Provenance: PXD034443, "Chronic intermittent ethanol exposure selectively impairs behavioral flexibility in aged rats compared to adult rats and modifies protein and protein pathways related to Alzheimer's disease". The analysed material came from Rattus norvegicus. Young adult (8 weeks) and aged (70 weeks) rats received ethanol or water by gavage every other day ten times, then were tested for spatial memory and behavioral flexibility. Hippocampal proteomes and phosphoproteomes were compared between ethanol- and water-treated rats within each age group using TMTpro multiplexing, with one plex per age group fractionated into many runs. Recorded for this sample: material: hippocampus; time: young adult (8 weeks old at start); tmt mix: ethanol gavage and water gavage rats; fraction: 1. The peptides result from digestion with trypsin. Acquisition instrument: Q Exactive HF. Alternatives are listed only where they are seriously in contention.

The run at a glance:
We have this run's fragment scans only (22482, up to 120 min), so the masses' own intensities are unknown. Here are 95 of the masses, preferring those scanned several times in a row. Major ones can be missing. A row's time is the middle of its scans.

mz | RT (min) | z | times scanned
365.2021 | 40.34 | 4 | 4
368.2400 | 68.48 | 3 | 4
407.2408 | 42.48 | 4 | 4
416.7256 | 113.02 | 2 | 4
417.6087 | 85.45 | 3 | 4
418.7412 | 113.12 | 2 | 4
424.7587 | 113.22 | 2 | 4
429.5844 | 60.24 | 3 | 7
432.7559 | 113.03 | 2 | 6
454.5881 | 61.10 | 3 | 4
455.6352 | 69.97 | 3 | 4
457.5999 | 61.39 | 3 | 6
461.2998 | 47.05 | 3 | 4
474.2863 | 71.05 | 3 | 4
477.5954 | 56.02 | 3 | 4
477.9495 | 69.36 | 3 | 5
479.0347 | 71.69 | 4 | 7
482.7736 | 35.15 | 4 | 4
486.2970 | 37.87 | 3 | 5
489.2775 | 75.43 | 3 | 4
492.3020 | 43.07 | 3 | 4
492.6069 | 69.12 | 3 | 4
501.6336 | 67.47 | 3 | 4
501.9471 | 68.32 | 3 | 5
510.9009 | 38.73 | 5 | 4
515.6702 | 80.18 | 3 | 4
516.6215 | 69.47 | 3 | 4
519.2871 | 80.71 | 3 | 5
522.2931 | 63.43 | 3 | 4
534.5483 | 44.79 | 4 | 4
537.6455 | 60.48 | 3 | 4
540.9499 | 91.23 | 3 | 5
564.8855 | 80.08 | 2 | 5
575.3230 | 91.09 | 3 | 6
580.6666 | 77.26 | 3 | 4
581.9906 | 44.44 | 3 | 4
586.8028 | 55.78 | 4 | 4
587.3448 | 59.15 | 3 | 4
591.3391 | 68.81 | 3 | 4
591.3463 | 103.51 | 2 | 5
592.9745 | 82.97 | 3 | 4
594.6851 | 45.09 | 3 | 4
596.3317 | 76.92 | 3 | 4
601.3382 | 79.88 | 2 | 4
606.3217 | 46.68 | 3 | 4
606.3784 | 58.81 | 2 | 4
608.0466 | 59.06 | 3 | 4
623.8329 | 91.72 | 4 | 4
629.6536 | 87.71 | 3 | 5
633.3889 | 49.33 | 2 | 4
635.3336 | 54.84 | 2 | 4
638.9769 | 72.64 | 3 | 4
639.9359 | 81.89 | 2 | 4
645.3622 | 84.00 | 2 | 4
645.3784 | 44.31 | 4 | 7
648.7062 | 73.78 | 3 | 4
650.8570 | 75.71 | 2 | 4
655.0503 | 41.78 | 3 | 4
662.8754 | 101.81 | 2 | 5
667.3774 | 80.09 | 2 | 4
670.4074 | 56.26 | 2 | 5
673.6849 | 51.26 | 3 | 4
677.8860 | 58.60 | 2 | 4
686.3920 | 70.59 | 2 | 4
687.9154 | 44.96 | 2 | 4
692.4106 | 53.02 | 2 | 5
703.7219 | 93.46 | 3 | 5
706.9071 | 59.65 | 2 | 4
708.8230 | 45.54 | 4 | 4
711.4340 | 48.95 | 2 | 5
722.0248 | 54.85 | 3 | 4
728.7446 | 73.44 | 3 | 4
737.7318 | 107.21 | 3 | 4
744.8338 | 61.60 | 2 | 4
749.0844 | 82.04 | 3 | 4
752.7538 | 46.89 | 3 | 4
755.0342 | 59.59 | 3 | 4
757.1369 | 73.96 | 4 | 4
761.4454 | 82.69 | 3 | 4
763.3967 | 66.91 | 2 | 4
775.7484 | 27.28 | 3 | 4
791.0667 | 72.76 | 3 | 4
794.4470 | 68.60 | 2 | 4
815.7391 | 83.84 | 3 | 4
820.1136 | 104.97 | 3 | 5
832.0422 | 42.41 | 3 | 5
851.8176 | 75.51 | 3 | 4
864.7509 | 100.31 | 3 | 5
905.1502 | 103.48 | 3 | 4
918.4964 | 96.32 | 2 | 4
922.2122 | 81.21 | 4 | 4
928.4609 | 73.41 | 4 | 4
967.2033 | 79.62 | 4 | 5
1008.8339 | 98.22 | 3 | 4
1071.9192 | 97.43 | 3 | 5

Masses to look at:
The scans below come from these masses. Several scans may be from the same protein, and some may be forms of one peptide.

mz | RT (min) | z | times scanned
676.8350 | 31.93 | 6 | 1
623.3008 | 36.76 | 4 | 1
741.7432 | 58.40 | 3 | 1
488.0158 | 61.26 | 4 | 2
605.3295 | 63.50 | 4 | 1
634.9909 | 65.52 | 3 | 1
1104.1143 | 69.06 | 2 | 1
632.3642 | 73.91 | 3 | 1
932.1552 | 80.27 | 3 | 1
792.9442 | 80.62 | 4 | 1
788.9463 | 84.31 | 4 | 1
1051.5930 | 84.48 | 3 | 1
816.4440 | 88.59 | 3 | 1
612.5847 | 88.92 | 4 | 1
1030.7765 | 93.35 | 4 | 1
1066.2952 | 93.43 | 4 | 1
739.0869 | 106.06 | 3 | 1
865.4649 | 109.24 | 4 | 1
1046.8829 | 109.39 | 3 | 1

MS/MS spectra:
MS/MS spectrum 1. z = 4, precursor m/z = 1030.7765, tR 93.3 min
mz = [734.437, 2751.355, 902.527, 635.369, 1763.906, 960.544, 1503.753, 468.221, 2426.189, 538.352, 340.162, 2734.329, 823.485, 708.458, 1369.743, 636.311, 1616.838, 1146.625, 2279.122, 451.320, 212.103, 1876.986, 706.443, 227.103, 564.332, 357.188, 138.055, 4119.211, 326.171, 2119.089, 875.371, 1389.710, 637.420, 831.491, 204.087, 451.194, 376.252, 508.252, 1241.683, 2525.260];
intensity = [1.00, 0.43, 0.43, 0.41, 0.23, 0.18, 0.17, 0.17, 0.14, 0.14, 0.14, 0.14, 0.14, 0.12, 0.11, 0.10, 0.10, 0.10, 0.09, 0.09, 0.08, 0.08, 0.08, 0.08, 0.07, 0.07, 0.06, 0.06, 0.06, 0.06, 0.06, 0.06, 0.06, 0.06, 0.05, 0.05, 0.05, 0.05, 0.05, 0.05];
Likeliest peptide: [TMTpro]-ATSAVPAPNQQPEVFC[Carbamidomethyl]NQIFINNEWHDAVSK[TMTpro] - 99%
From: Aldehyde dehydrogenase, mitochondrial (Aldh2, P11884)
Fragment annotation:
mz,ion
212.103,int(PN)
227.103,int(PE)
326.171,int(PEV)
340.162,int(PNQ)
376.252,b1
451.320,y1
468.221,int(PNQQ)
508.252,int(PAPNQ)
538.352,y2
564.332,b3
635.369,b4
636.311,int(PAPNQQ)
637.420,y3
706.443,a5
708.458,y4
734.437,b5
823.485,y5
831.491,b6
902.527,b7
960.544,y6
1146.625,y7
1241.683,b10
1369.743,b11
1389.710,y9
1503.753,y10
1616.838,y11
1763.906,y12
1876.986,y13
2119.089,y15
2279.122,y16
2426.189,y17
2525.260,y18
2734.329,y20-NH3
2751.355,y20

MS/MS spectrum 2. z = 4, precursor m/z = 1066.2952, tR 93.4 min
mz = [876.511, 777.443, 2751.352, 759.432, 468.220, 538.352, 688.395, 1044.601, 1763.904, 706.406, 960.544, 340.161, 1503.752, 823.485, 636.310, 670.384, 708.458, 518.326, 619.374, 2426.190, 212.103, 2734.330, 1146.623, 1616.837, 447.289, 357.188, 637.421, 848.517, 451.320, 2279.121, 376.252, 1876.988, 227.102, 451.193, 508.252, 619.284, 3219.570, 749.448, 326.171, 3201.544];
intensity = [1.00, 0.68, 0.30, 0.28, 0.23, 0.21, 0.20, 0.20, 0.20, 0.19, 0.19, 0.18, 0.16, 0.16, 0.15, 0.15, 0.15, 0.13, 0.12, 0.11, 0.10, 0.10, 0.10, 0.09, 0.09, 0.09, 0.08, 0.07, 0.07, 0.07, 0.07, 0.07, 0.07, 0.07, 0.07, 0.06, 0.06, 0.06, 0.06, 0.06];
Relative to scan 1, this peptide measures about 142.07 Da heavier. Shared peaks include scan 1's y7, y10, y11, y12, y13, y16, y17 and y20. Moved by the same mass: that scan's b3 to 706.406 (b5 here), b4 to 777.443 (b6 here), b5 to 876.511 (b7 here), b7 to 1044.601 (b9 here).
Likeliest peptide: [TMTpro]-AAATSAVPAPNQQPEVFC[Carbamidomethyl]NQIFINNEWHDAVSK[TMTpro] - 99%
From: Aldehyde dehydrogenase, mitochondrial (Aldh2, P11884)
Fragment annotation:
mz,ion
212.103,int(PN)
227.102,int(PE)
326.171,int(PEV)
340.161,int(PNQ)
376.252,b1
447.289,b2
451.320,y1
468.220,int(PNQQ)
508.252,int(PAPNQ)
518.326,b3
538.352,y2
619.374,b4
636.310,int(PAPNQQ)
637.421,y3
688.395,b5-H2O
706.406,b5
708.458,y4
749.448,a6
759.432,b6-H2O
777.443,b6
823.485,y5
848.517,a7
876.511,b7
960.544,y6
1044.601,b9
1146.623,y7
1503.752,y10
1616.837,y11
1763.904,y12
1876.988,y13
2279.121,y16
2426.190,y17
2734.330,y20-NH3
2751.352,y20
3201.544,y24-NH3

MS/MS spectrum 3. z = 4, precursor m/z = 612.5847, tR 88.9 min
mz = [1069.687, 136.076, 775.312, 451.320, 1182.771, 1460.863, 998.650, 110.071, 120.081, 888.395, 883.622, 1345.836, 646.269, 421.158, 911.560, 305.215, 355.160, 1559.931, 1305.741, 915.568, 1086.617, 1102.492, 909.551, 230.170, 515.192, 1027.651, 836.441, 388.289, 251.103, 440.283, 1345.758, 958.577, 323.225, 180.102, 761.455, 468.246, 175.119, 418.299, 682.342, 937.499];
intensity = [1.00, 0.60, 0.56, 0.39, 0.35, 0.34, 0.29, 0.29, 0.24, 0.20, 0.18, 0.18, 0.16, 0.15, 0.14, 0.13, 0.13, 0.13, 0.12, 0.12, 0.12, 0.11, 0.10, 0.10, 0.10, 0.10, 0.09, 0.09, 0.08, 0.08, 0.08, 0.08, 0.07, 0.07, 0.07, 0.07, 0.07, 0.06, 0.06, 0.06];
Likeliest peptide: LM[Oxidation]C[Carbamidomethyl]PQEIVDYIADK[TMTpro]K[TMTpro] - 99%
From: Acyl carrier protein (Ndufab1, A6I8V9)
Fragment annotation:
mz,ion
136.076,imm(Y)
305.215,tag ion
355.160,int(PQE)
421.158,b3
451.320,y1
468.246,int(PQEI)
515.192,int(C[Carbamidomethyl]PQE)
646.269,b5
682.342,int(PQEIVD)
775.312,b6
883.622,y2
888.395,b7
998.650,y3
1069.687,y4
1102.492,b9
1182.771,y5
1345.836,y6
1460.863,y7
1559.931,y8

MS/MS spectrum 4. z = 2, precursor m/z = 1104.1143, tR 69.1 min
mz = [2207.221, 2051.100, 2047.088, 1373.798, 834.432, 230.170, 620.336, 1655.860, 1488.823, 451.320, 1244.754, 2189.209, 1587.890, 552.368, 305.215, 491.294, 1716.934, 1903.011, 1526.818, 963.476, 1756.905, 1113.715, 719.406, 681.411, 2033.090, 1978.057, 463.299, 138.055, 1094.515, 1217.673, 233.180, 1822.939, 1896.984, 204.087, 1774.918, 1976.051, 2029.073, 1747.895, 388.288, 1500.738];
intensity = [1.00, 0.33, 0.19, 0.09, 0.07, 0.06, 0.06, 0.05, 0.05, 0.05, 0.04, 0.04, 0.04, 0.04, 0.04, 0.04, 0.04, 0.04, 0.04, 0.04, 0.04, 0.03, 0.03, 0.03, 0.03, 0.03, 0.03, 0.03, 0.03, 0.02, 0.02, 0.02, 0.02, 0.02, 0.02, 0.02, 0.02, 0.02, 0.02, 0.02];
Likeliest peptide: [TMTpro]-WEVDEMK[TMTpro]ETK[TMTpro] - 99%
From: Calnexin (Canx, P35565)
Fragment annotation:
mz,ion
305.215,tag ion
451.320,y1
463.299,a1
491.294,b1
552.368,y2
620.336,b2
681.411,y3
719.406,b3
834.432,b4
963.476,b5
1094.515,b6
1113.715,y4
1244.754,y5
1373.798,y6
1488.823,y7
1526.818,b7
1587.890,y8
1655.860,b8
1716.934,y9
1756.905,b9
2207.221,prec

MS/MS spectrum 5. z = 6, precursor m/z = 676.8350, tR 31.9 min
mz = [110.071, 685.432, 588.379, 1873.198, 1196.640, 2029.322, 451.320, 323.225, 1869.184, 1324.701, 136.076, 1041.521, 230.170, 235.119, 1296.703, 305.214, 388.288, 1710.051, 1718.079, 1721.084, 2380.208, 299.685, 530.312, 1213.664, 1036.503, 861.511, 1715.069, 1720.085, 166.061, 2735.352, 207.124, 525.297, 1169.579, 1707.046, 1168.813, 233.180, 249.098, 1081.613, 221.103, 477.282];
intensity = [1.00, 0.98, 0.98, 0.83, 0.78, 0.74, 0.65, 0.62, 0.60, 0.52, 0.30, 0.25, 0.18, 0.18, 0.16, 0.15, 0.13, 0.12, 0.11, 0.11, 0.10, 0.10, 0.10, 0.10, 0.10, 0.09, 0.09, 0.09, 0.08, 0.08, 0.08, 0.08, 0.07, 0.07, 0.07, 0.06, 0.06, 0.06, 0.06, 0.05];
Likeliest peptide: none found

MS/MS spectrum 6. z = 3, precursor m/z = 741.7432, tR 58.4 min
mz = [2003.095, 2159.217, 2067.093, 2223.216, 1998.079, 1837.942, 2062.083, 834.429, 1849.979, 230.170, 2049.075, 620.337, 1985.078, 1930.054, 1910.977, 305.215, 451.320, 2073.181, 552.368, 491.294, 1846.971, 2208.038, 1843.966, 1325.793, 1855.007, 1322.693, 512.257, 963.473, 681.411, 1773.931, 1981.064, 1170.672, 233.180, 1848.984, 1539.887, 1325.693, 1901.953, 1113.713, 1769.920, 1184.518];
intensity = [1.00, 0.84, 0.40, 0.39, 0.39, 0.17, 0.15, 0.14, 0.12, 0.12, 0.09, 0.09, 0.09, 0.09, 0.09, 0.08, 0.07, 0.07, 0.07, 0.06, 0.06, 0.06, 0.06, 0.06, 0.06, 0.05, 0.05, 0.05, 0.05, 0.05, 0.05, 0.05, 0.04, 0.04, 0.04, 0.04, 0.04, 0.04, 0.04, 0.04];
Compared with scan 4, the neutral mass is about 15.99 Da heavier. The peaks in common include that scan's b1, b2, b4, b5, y1, y2, y3 and y4.
Likeliest peptide: [TMTpro]-WEVDEM[Oxidation]K[TMTpro]ETK[TMTpro] - 90%
From: Calnexin (Canx, P35565)
Fragment annotation:
mz,ion
305.215,tag ion
451.320,y1
491.294,b1
552.368,y2
620.337,b2
681.411,y3
834.429,b4
963.473,b5
1113.713,y4
1325.793,y6-CH4SO
1539.887,y8-CH4SO
2223.216,prec

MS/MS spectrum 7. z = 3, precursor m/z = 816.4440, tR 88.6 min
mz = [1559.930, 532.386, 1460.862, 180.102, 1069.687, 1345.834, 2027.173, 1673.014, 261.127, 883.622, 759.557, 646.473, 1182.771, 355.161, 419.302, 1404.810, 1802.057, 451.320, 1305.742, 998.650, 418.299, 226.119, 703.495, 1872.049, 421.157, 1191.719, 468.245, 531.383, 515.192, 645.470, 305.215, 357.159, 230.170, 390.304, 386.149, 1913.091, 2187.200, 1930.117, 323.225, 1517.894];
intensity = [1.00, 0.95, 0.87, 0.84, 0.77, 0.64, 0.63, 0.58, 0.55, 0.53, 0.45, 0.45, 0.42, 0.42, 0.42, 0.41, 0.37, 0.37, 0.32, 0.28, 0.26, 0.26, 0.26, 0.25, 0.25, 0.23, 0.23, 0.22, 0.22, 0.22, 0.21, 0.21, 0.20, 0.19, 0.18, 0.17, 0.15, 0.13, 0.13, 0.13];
Same neutral mass as scan 3, at another charge and at about the same time. Shared peaks include that scan's y1, y2, y3, y4, y5, y6, y7 and y8.
Likeliest peptide: LM[Oxidation]C[Carbamidomethyl]PQEIVDYIADK[TMTpro]K[TMTpro] - 99%
From: Acyl carrier protein (Ndufab1, A6I8V9)
Fragment annotation:
mz,ion
226.119,int(PQ)
261.127,b2
305.215,tag ion
355.161,int(PQE)
357.159,b3-CH4SO
386.149,int(C[Carbamidomethyl]PQ)
421.157,b3
451.320,y1
468.245,int(PQEI)
515.192,int(C[Carbamidomethyl]PQE)
883.622,y2
998.650,y3
1069.687,y4
1182.771,y5
1345.834,y6
1460.862,y7
1559.930,y8
1673.014,y9
1802.057,y10
1913.091,y11-NH3
1930.117,y11
2027.173,y12
2187.200,y13

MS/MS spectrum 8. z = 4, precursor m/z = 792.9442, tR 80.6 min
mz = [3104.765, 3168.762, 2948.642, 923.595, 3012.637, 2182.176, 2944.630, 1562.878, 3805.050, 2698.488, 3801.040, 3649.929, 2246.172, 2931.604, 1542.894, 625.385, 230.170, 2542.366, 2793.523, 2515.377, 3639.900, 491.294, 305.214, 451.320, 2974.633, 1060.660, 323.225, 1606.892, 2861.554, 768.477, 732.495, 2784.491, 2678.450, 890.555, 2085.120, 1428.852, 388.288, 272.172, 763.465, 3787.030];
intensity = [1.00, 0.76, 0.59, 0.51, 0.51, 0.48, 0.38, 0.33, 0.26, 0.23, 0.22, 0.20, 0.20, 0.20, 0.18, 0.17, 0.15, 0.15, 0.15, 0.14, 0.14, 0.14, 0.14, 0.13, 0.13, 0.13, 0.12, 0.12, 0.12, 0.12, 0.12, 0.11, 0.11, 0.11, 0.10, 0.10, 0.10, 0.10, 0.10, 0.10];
Likeliest peptide: [TMTpro]-WK[TMTpro]PPM[Oxidation]IDNPNYQGIWK[TMTpro]PR - 90%
From: Calnexin (Canx, P35565)
Fragment annotation:
mz,ion
272.172,y2
305.214,tag ion
491.294,b1
890.555,y4
923.595,b2
1060.660,y6
1428.852,b7-CH4SO
1542.894,b8-CH4SO
1562.878,y10
1606.892,b8
2085.120,y15-CH4SO
2182.176,y16-CH4SO
2246.172,y16
3168.762,prec

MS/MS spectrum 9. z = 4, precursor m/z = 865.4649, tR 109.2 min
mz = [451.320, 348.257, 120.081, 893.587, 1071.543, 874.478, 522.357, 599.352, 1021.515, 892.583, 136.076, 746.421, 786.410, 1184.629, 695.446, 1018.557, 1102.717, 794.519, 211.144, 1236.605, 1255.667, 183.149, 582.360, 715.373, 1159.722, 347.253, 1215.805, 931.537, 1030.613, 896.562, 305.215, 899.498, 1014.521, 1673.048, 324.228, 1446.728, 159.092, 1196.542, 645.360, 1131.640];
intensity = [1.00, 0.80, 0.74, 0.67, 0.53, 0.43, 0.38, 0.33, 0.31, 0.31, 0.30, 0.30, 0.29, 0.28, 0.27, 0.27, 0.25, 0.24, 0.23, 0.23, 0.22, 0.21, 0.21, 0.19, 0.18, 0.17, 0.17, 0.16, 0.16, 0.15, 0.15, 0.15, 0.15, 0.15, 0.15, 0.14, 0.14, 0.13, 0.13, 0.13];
Likeliest peptide: [TMTpro]-FFFQM[Oxidation]SQPIPSYLIALAIGDLASAEVGPR - 90%
From: Aminopeptidase B (Rnpep, O09175)
Fragment annotation:
mz,ion
120.081,imm(F)
136.076,imm(Y)
183.149,int(PI-CO)
211.144,int(PI)
305.215,tag ion
599.352,b2
645.360,int(PSYLIA)
715.373,y7
746.421,b3
786.410,y8
874.478,b4
899.498,y9
1014.521,y10
1021.515,b5
1071.543,y11
1184.629,y12
1236.605,b7
1255.667,y13

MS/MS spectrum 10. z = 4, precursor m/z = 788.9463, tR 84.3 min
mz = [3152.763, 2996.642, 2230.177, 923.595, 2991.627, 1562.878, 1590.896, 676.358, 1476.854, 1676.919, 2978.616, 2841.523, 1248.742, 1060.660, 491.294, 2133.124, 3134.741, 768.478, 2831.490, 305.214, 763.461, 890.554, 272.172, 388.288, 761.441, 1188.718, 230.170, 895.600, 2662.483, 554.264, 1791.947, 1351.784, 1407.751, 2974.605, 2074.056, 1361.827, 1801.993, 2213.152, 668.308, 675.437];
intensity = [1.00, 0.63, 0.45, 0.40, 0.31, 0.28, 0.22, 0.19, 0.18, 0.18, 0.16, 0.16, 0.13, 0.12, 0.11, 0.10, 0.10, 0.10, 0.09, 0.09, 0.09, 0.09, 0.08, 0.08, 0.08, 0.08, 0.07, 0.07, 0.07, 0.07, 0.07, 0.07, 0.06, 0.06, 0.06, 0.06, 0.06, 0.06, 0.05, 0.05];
Compared with scan 8, this peptide measures about 15.99 Da lighter. The peaks in common include scan 8's b1, b2, y2, y4, y6 and y10. Moved by the same mass: scan 8's b8 to 1590.896, y16 to 2230.177.
Likeliest peptide: [TMTpro]-WK[TMTpro]PPMIDNPNYQGIWK[TMTpro]PR - 99%
From: Calnexin (Canx, P35565)
Fragment annotation:
mz,ion
272.172,y2
305.214,tag ion
491.294,b1
554.264,int(PPMID)
668.308,int(PPMIDN)
890.554,y4
895.600,a2
923.595,b2
1060.660,y6
1188.718,y7
1248.742,b5
1351.784,y8
1361.827,b6
1476.854,b7
1562.878,y10
1590.896,b8
1676.919,y11
1791.947,y12
1801.993,b10
2133.124,y15
2213.152,y16-NH3
2230.177,y16
2662.483,y17
3152.763,prec

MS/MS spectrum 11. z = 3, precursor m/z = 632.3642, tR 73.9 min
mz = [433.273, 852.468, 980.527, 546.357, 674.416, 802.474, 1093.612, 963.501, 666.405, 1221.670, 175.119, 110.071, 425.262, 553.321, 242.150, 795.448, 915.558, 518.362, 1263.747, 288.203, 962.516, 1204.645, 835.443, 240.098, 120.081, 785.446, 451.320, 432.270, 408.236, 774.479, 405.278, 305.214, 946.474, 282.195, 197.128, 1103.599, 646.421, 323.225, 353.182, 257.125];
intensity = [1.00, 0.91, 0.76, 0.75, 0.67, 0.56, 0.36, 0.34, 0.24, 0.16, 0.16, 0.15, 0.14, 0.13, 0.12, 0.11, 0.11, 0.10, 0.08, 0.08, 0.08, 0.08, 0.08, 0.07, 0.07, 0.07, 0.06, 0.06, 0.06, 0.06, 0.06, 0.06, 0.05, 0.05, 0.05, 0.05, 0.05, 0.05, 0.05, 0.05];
Likeliest peptide: [TMTpro]-QIQQLQGELQHLR - 99%
From: Coiled-coil domain containing 136 (Ccdc136, D4AAR7)
Fragment annotation:
mz,ion
110.071,imm(H)
175.119,y1
242.150,int(IQ)
257.125,int(QQ)
288.203,y2
305.214,tag ion
405.278,a1
408.236,y3-NH3
425.262,y3
433.273,b1
518.362,a2
546.357,b2
553.321,y4
646.421,a3
666.405,y5
674.416,b3
774.479,a4
785.446,b4-NH3
795.448,y6
802.474,b4
835.443,y7-NH3
852.468,y7
915.558,b5
962.516,y8-H2O
963.501,y8-NH3
980.527,y8
1093.612,y9
1204.645,y10-NH3
1221.670,y10

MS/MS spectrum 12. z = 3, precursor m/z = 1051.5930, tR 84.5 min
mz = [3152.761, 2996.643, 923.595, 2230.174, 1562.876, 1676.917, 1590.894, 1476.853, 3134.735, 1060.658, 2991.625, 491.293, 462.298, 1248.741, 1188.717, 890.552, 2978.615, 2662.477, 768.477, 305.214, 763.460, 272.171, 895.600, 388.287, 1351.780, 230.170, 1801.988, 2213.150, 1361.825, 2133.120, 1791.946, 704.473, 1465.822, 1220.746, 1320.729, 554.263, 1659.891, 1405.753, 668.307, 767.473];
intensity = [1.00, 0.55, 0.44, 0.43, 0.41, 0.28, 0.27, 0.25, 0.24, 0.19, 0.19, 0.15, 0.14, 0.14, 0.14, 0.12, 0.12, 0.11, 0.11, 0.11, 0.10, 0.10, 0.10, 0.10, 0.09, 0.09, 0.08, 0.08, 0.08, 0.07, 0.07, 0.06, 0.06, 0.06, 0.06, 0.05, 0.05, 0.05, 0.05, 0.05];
The same neutral mass as scan 10, in a different charge state and at about the same time. Recurring here: scan 10's y7, y8, y10, y11, y12, y15, y16 and y17.
Likeliest peptide: [TMTpro]-WK[TMTpro]PPMIDNPNYQGIWK[TMTpro]PR - 99%
From: Calnexin (Canx, P35565)
Fragment annotation:
mz,ion
272.171,y2
305.214,tag ion
462.298,b2^2
491.293,b1
554.263,int(PPMID)
668.307,int(PPMIDN)
704.473,y3
890.552,y4
895.600,a2
923.595,b2
1060.658,y6
1188.717,y7
1220.746,a5
1248.741,b5
1351.780,y8
1361.825,b6
1465.822,y9
1476.853,b7
1562.876,y10
1590.894,b8
1659.891,y11-NH3
1676.917,y11
1791.946,y12
1801.988,b10
2133.120,y15
2213.150,y16-NH3
2230.174,y16
2662.477,y17
3152.761,prec

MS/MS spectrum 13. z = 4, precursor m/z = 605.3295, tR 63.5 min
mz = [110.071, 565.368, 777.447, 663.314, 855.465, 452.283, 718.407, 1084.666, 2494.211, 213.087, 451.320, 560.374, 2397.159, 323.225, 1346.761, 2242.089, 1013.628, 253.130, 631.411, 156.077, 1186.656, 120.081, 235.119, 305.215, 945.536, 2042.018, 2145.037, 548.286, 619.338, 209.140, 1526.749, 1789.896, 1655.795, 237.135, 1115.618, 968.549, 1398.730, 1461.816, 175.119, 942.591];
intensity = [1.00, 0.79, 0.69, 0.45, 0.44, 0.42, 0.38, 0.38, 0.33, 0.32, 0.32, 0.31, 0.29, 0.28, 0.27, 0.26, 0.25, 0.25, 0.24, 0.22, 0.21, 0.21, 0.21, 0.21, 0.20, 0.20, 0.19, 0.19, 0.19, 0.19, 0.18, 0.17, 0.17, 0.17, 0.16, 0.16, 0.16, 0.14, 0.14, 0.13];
Likeliest peptide: no reliable match

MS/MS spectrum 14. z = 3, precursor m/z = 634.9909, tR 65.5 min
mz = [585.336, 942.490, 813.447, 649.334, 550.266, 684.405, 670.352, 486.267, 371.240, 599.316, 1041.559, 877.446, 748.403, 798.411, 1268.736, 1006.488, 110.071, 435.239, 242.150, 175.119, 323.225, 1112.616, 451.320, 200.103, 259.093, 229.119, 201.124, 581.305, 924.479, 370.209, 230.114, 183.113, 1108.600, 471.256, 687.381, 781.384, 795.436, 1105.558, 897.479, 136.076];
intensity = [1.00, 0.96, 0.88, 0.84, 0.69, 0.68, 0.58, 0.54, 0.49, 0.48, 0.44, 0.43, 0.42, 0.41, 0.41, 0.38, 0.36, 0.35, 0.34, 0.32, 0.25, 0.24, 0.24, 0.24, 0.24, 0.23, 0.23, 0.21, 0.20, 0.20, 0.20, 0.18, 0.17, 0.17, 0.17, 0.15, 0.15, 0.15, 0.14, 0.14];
Likeliest peptide: LQQTQAQVEEVVDIM[Oxidation]R - 99%
From: Vesicle-associated membrane protein 1 (Vamp1, Q63666)
Fragment annotation:
mz,ion
175.119,y1
200.103,int(QA)
201.124,int(VE-CO)
229.119,int(VE)
230.114,int(QT)
242.150,b2
259.093,int(EE)
370.209,b3
371.240,y3-CH4SO
435.239,y3
471.256,b4
486.267,y4-CH4SO
550.266,y4
581.305,b5-H2O
585.336,y5-CH4SO
599.316,b5
649.334,y5
670.352,b6
684.405,y6-CH4SO
748.403,y6
781.384,b7-NH3
798.411,b7
813.447,y7-CH4SO
877.446,y7
897.479,b8
942.490,y8-CH4SO
1006.488,y8
1041.559,y9-CH4SO
1105.558,y9

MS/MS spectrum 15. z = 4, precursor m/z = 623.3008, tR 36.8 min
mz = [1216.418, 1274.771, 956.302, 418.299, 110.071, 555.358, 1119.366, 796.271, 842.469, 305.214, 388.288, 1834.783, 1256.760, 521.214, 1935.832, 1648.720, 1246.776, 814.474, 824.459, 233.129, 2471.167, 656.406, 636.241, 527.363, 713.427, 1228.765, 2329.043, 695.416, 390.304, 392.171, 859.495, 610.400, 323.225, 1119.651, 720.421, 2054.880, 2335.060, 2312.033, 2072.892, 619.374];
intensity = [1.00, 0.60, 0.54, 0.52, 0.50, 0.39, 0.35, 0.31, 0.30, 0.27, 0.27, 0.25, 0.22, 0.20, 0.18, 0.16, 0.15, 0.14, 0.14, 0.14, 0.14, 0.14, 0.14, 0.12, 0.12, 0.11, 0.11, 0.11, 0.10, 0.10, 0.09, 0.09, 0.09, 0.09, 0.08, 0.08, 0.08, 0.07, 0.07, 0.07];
Likeliest peptide: [TMTpro]-IHTGEK[TMTpro]PYC[Carbamidomethyl]C[Carbamidomethyl]DEC[Carbamidomethyl]GR - 99%
From: Zinc finger protein 22 (Znf22, Q9ERU2)
Fragment annotation:
mz,ion
110.071,imm(H)
305.214,tag ion
390.304,a1
392.171,y3
418.299,b1
521.214,y4
527.363,a2
555.358,b2
619.374,int(GEK[TMTpro])
636.241,y5
656.406,b3
695.416,b4-H2O
713.427,b4
720.421,int(TGEK[TMTpro])
796.271,y6
814.474,a5
824.459,b5-H2O
842.469,b5
956.302,y7
1119.366,y8
1216.418,y9
1246.776,a6
1256.760,b6-H2O
1274.771,b6
1648.720,y10
1834.783,y12
1935.832,y13
2054.880,y14-H2O
2072.892,y14

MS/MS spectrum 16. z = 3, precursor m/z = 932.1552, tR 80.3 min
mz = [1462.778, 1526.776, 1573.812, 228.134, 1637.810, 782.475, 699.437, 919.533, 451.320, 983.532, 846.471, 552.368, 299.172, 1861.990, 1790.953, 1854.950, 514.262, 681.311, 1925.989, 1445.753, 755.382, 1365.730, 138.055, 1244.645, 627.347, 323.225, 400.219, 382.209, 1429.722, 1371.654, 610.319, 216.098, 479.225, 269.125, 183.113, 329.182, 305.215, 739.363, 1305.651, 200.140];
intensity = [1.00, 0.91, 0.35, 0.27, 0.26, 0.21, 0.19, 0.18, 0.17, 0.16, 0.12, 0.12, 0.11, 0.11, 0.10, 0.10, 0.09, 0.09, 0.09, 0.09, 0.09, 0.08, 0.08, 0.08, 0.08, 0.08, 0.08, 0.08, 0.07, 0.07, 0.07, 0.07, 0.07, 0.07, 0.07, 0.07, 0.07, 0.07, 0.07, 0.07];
Likeliest peptide: LNATNIELATVQPGQNFHM[Oxidation]FTK[TMTpro] - 99%
From: Proteasome subunit alpha type-5 (Psma5, P34064)
Fragment annotation:
mz,ion
200.140,a2
216.098,int(TN)
228.134,b2
299.172,b3
305.215,tag ion
329.182,int(TNI)
382.209,b4-H2O
400.219,b4
451.320,y1
514.262,b5
552.368,y2
610.319,b6-NH3
627.347,b6
681.311,int(PGQNFH)
699.437,y3
739.363,b7-NH3
755.382,y10-NH3^2
782.475,y4-CH4SO
846.471,y4
919.533,y5-CH4SO
983.532,y5
1244.645,y7
1365.730,b13
1429.722,y9
1462.778,y10-CH4SO
1526.776,y10
1637.810,y11-NH3
1790.953,y13-CH4SO
1854.950,y13
1861.990,y14-CH4SO
1925.989,y14

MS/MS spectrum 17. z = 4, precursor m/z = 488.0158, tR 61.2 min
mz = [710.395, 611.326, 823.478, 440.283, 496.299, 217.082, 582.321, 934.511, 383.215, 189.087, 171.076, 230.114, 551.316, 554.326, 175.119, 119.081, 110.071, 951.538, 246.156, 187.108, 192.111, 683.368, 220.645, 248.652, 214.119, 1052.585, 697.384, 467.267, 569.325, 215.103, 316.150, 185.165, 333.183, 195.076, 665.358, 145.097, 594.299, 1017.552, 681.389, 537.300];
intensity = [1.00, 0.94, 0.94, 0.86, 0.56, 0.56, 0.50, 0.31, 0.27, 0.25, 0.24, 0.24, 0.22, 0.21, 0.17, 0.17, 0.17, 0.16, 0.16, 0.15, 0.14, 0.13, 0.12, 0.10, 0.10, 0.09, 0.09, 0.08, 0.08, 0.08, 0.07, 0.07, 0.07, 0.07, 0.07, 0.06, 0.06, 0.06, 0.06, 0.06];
Likeliest peptide: [TMTpro]-TDVNYTQLVDLHAR - 99%
From: Phospholipid hydroperoxide glutathione peroxidase (Gpx4, P36970)
Fragment annotation:
mz,ion
110.071,imm(H)
175.119,y1
187.108,int(DV-CO)
192.111,y3^2
214.119,int(VN)
215.103,int(DV)
230.114,int(TQ)
246.156,y2
248.652,y4^2
383.215,y3
467.267,y8-H2O^2
496.299,y4
594.299,y5-NH3
611.326,y5
710.395,y6
823.478,y7
934.511,y8-NH3
951.538,y8
1052.585,y9

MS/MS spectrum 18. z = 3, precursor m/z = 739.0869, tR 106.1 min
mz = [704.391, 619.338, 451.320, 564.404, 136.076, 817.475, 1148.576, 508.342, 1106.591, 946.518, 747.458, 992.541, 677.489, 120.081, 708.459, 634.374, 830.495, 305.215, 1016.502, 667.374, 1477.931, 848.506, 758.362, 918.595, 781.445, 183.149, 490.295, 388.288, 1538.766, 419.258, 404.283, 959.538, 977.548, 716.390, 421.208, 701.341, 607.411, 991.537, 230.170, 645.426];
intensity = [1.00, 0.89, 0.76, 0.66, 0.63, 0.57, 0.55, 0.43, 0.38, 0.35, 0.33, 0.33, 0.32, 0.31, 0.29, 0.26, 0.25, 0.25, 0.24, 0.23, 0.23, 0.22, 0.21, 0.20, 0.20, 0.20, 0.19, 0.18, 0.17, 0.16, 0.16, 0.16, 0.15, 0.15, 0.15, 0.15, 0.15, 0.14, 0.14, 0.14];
Likeliest peptide: [TMTpro]-VANDIESDINYLLK[TMTpro] - 99%
From: Angiotensin-converting enzyme (Ace, P47820)
Fragment annotation:
mz,ion
136.076,imm(Y)
305.215,tag ion
404.283,b1
451.320,y1
564.404,y2
677.489,y3
704.391,b4
817.475,b5
946.518,b6
1148.576,b8
1538.766,b11

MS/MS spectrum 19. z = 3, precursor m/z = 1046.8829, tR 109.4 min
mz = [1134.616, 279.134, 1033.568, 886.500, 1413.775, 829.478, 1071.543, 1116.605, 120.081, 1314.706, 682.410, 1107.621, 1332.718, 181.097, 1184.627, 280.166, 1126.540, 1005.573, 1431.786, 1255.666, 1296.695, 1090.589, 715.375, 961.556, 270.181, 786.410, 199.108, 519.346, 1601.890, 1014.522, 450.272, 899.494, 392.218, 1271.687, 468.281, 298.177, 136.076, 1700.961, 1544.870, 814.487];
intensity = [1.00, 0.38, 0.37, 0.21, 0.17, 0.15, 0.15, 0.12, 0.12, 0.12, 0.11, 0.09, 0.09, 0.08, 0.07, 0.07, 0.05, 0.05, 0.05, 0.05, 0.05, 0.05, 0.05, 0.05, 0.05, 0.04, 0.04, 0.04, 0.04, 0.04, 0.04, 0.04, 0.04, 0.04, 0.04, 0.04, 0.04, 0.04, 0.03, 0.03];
Relative to scan 9, this peptide measures about 320.20 Da lighter. The peaks in common include scan 9's y7, y8, y9, y10, y11, y12 and y13.
Likeliest peptide: FFFQMSQPIPSYLIALAIGDLASAEVGPR - 90%
From: Aminopeptidase B (Rnpep, O09175)
Fragment annotation:
mz,ion
120.081,imm(F)
136.076,imm(Y)
715.375,y7
786.410,y8
899.494,y9
1014.522,y10
1071.543,y11
1126.540,b9
1184.627,y12
1255.666,y13

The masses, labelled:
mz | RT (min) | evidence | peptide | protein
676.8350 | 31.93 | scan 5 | unassigned | -
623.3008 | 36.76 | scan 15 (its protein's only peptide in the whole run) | [TMTpro]-IHTGEK[TMTpro]PYC[Carbamidomethyl]C[Carbamidomethyl]DEC[Carbamidomethyl]GR | Znf22 (rests on one peptide)
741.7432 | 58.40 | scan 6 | [TMTpro]-WEVDEM[Oxidation]K[TMTpro]ETK[TMTpro] | Canx
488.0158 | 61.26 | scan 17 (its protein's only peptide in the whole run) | [TMTpro]-TDVNYTQLVDLHAR | Gpx4 (rests on one peptide)
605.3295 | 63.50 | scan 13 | unassigned | -
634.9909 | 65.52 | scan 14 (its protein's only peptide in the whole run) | LQQTQAQVEEVVDIM[Oxidation]R | Vamp1 (rests on one peptide)
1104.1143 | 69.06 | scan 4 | [TMTpro]-WEVDEMK[TMTpro]ETK[TMTpro] | Canx
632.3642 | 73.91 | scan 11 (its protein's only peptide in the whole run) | [TMTpro]-QIQQLQGELQHLR | Ccdc136 (rests on one peptide)
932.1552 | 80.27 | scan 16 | LNATNIELATVQPGQNFHM[Oxidation]FTK[TMTpro] | Psma5
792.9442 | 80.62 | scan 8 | [TMTpro]-WK[TMTpro]PPM[Oxidation]IDNPNYQGIWK[TMTpro]PR | Canx
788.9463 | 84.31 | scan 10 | [TMTpro]-WK[TMTpro]PPMIDNPNYQGIWK[TMTpro]PR | Canx
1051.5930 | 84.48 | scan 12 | [TMTpro]-WK[TMTpro]PPMIDNPNYQGIWK[TMTpro]PR | Canx
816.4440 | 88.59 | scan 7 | LM[Oxidation]C[Carbamidomethyl]PQEIVDYIADK[TMTpro]K[TMTpro] | Ndufab1
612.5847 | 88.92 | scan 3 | LM[Oxidation]C[Carbamidomethyl]PQEIVDYIADK[TMTpro]K[TMTpro] | Ndufab1
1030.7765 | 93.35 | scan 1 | [TMTpro]-ATSAVPAPNQQPEVFC[Carbamidomethyl]NQIFINNEWHDAVSK[TMTpro] | Aldh2
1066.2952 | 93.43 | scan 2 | [TMTpro]-AAATSAVPAPNQQPEVFC[Carbamidomethyl]NQIFINNEWHDAVSK[TMTpro] | Aldh2
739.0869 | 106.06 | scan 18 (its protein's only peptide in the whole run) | [TMTpro]-VANDIESDINYLLK[TMTpro] | Ace (rests on one peptide)
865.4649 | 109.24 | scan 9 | [TMTpro]-FFFQM[Oxidation]SQPIPSYLIALAIGDLASAEVGPR | Rnpep
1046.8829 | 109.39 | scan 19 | FFFQMSQPIPSYLIALAIGDLASAEVGPR | Rnpep

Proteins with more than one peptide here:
- Scans 1 and 2: 2 peptides of Aldehyde dehydrogenase, mitochondrial (Aldh2, P11884). These scans cover residues 21-53 of its 519 residues.
- Scans 4, 6, 8, 10 and 12: 2 peptides of Calnexin (Canx, P35565). These scans cover residues 105-114 and 384-401 of its 591 residues.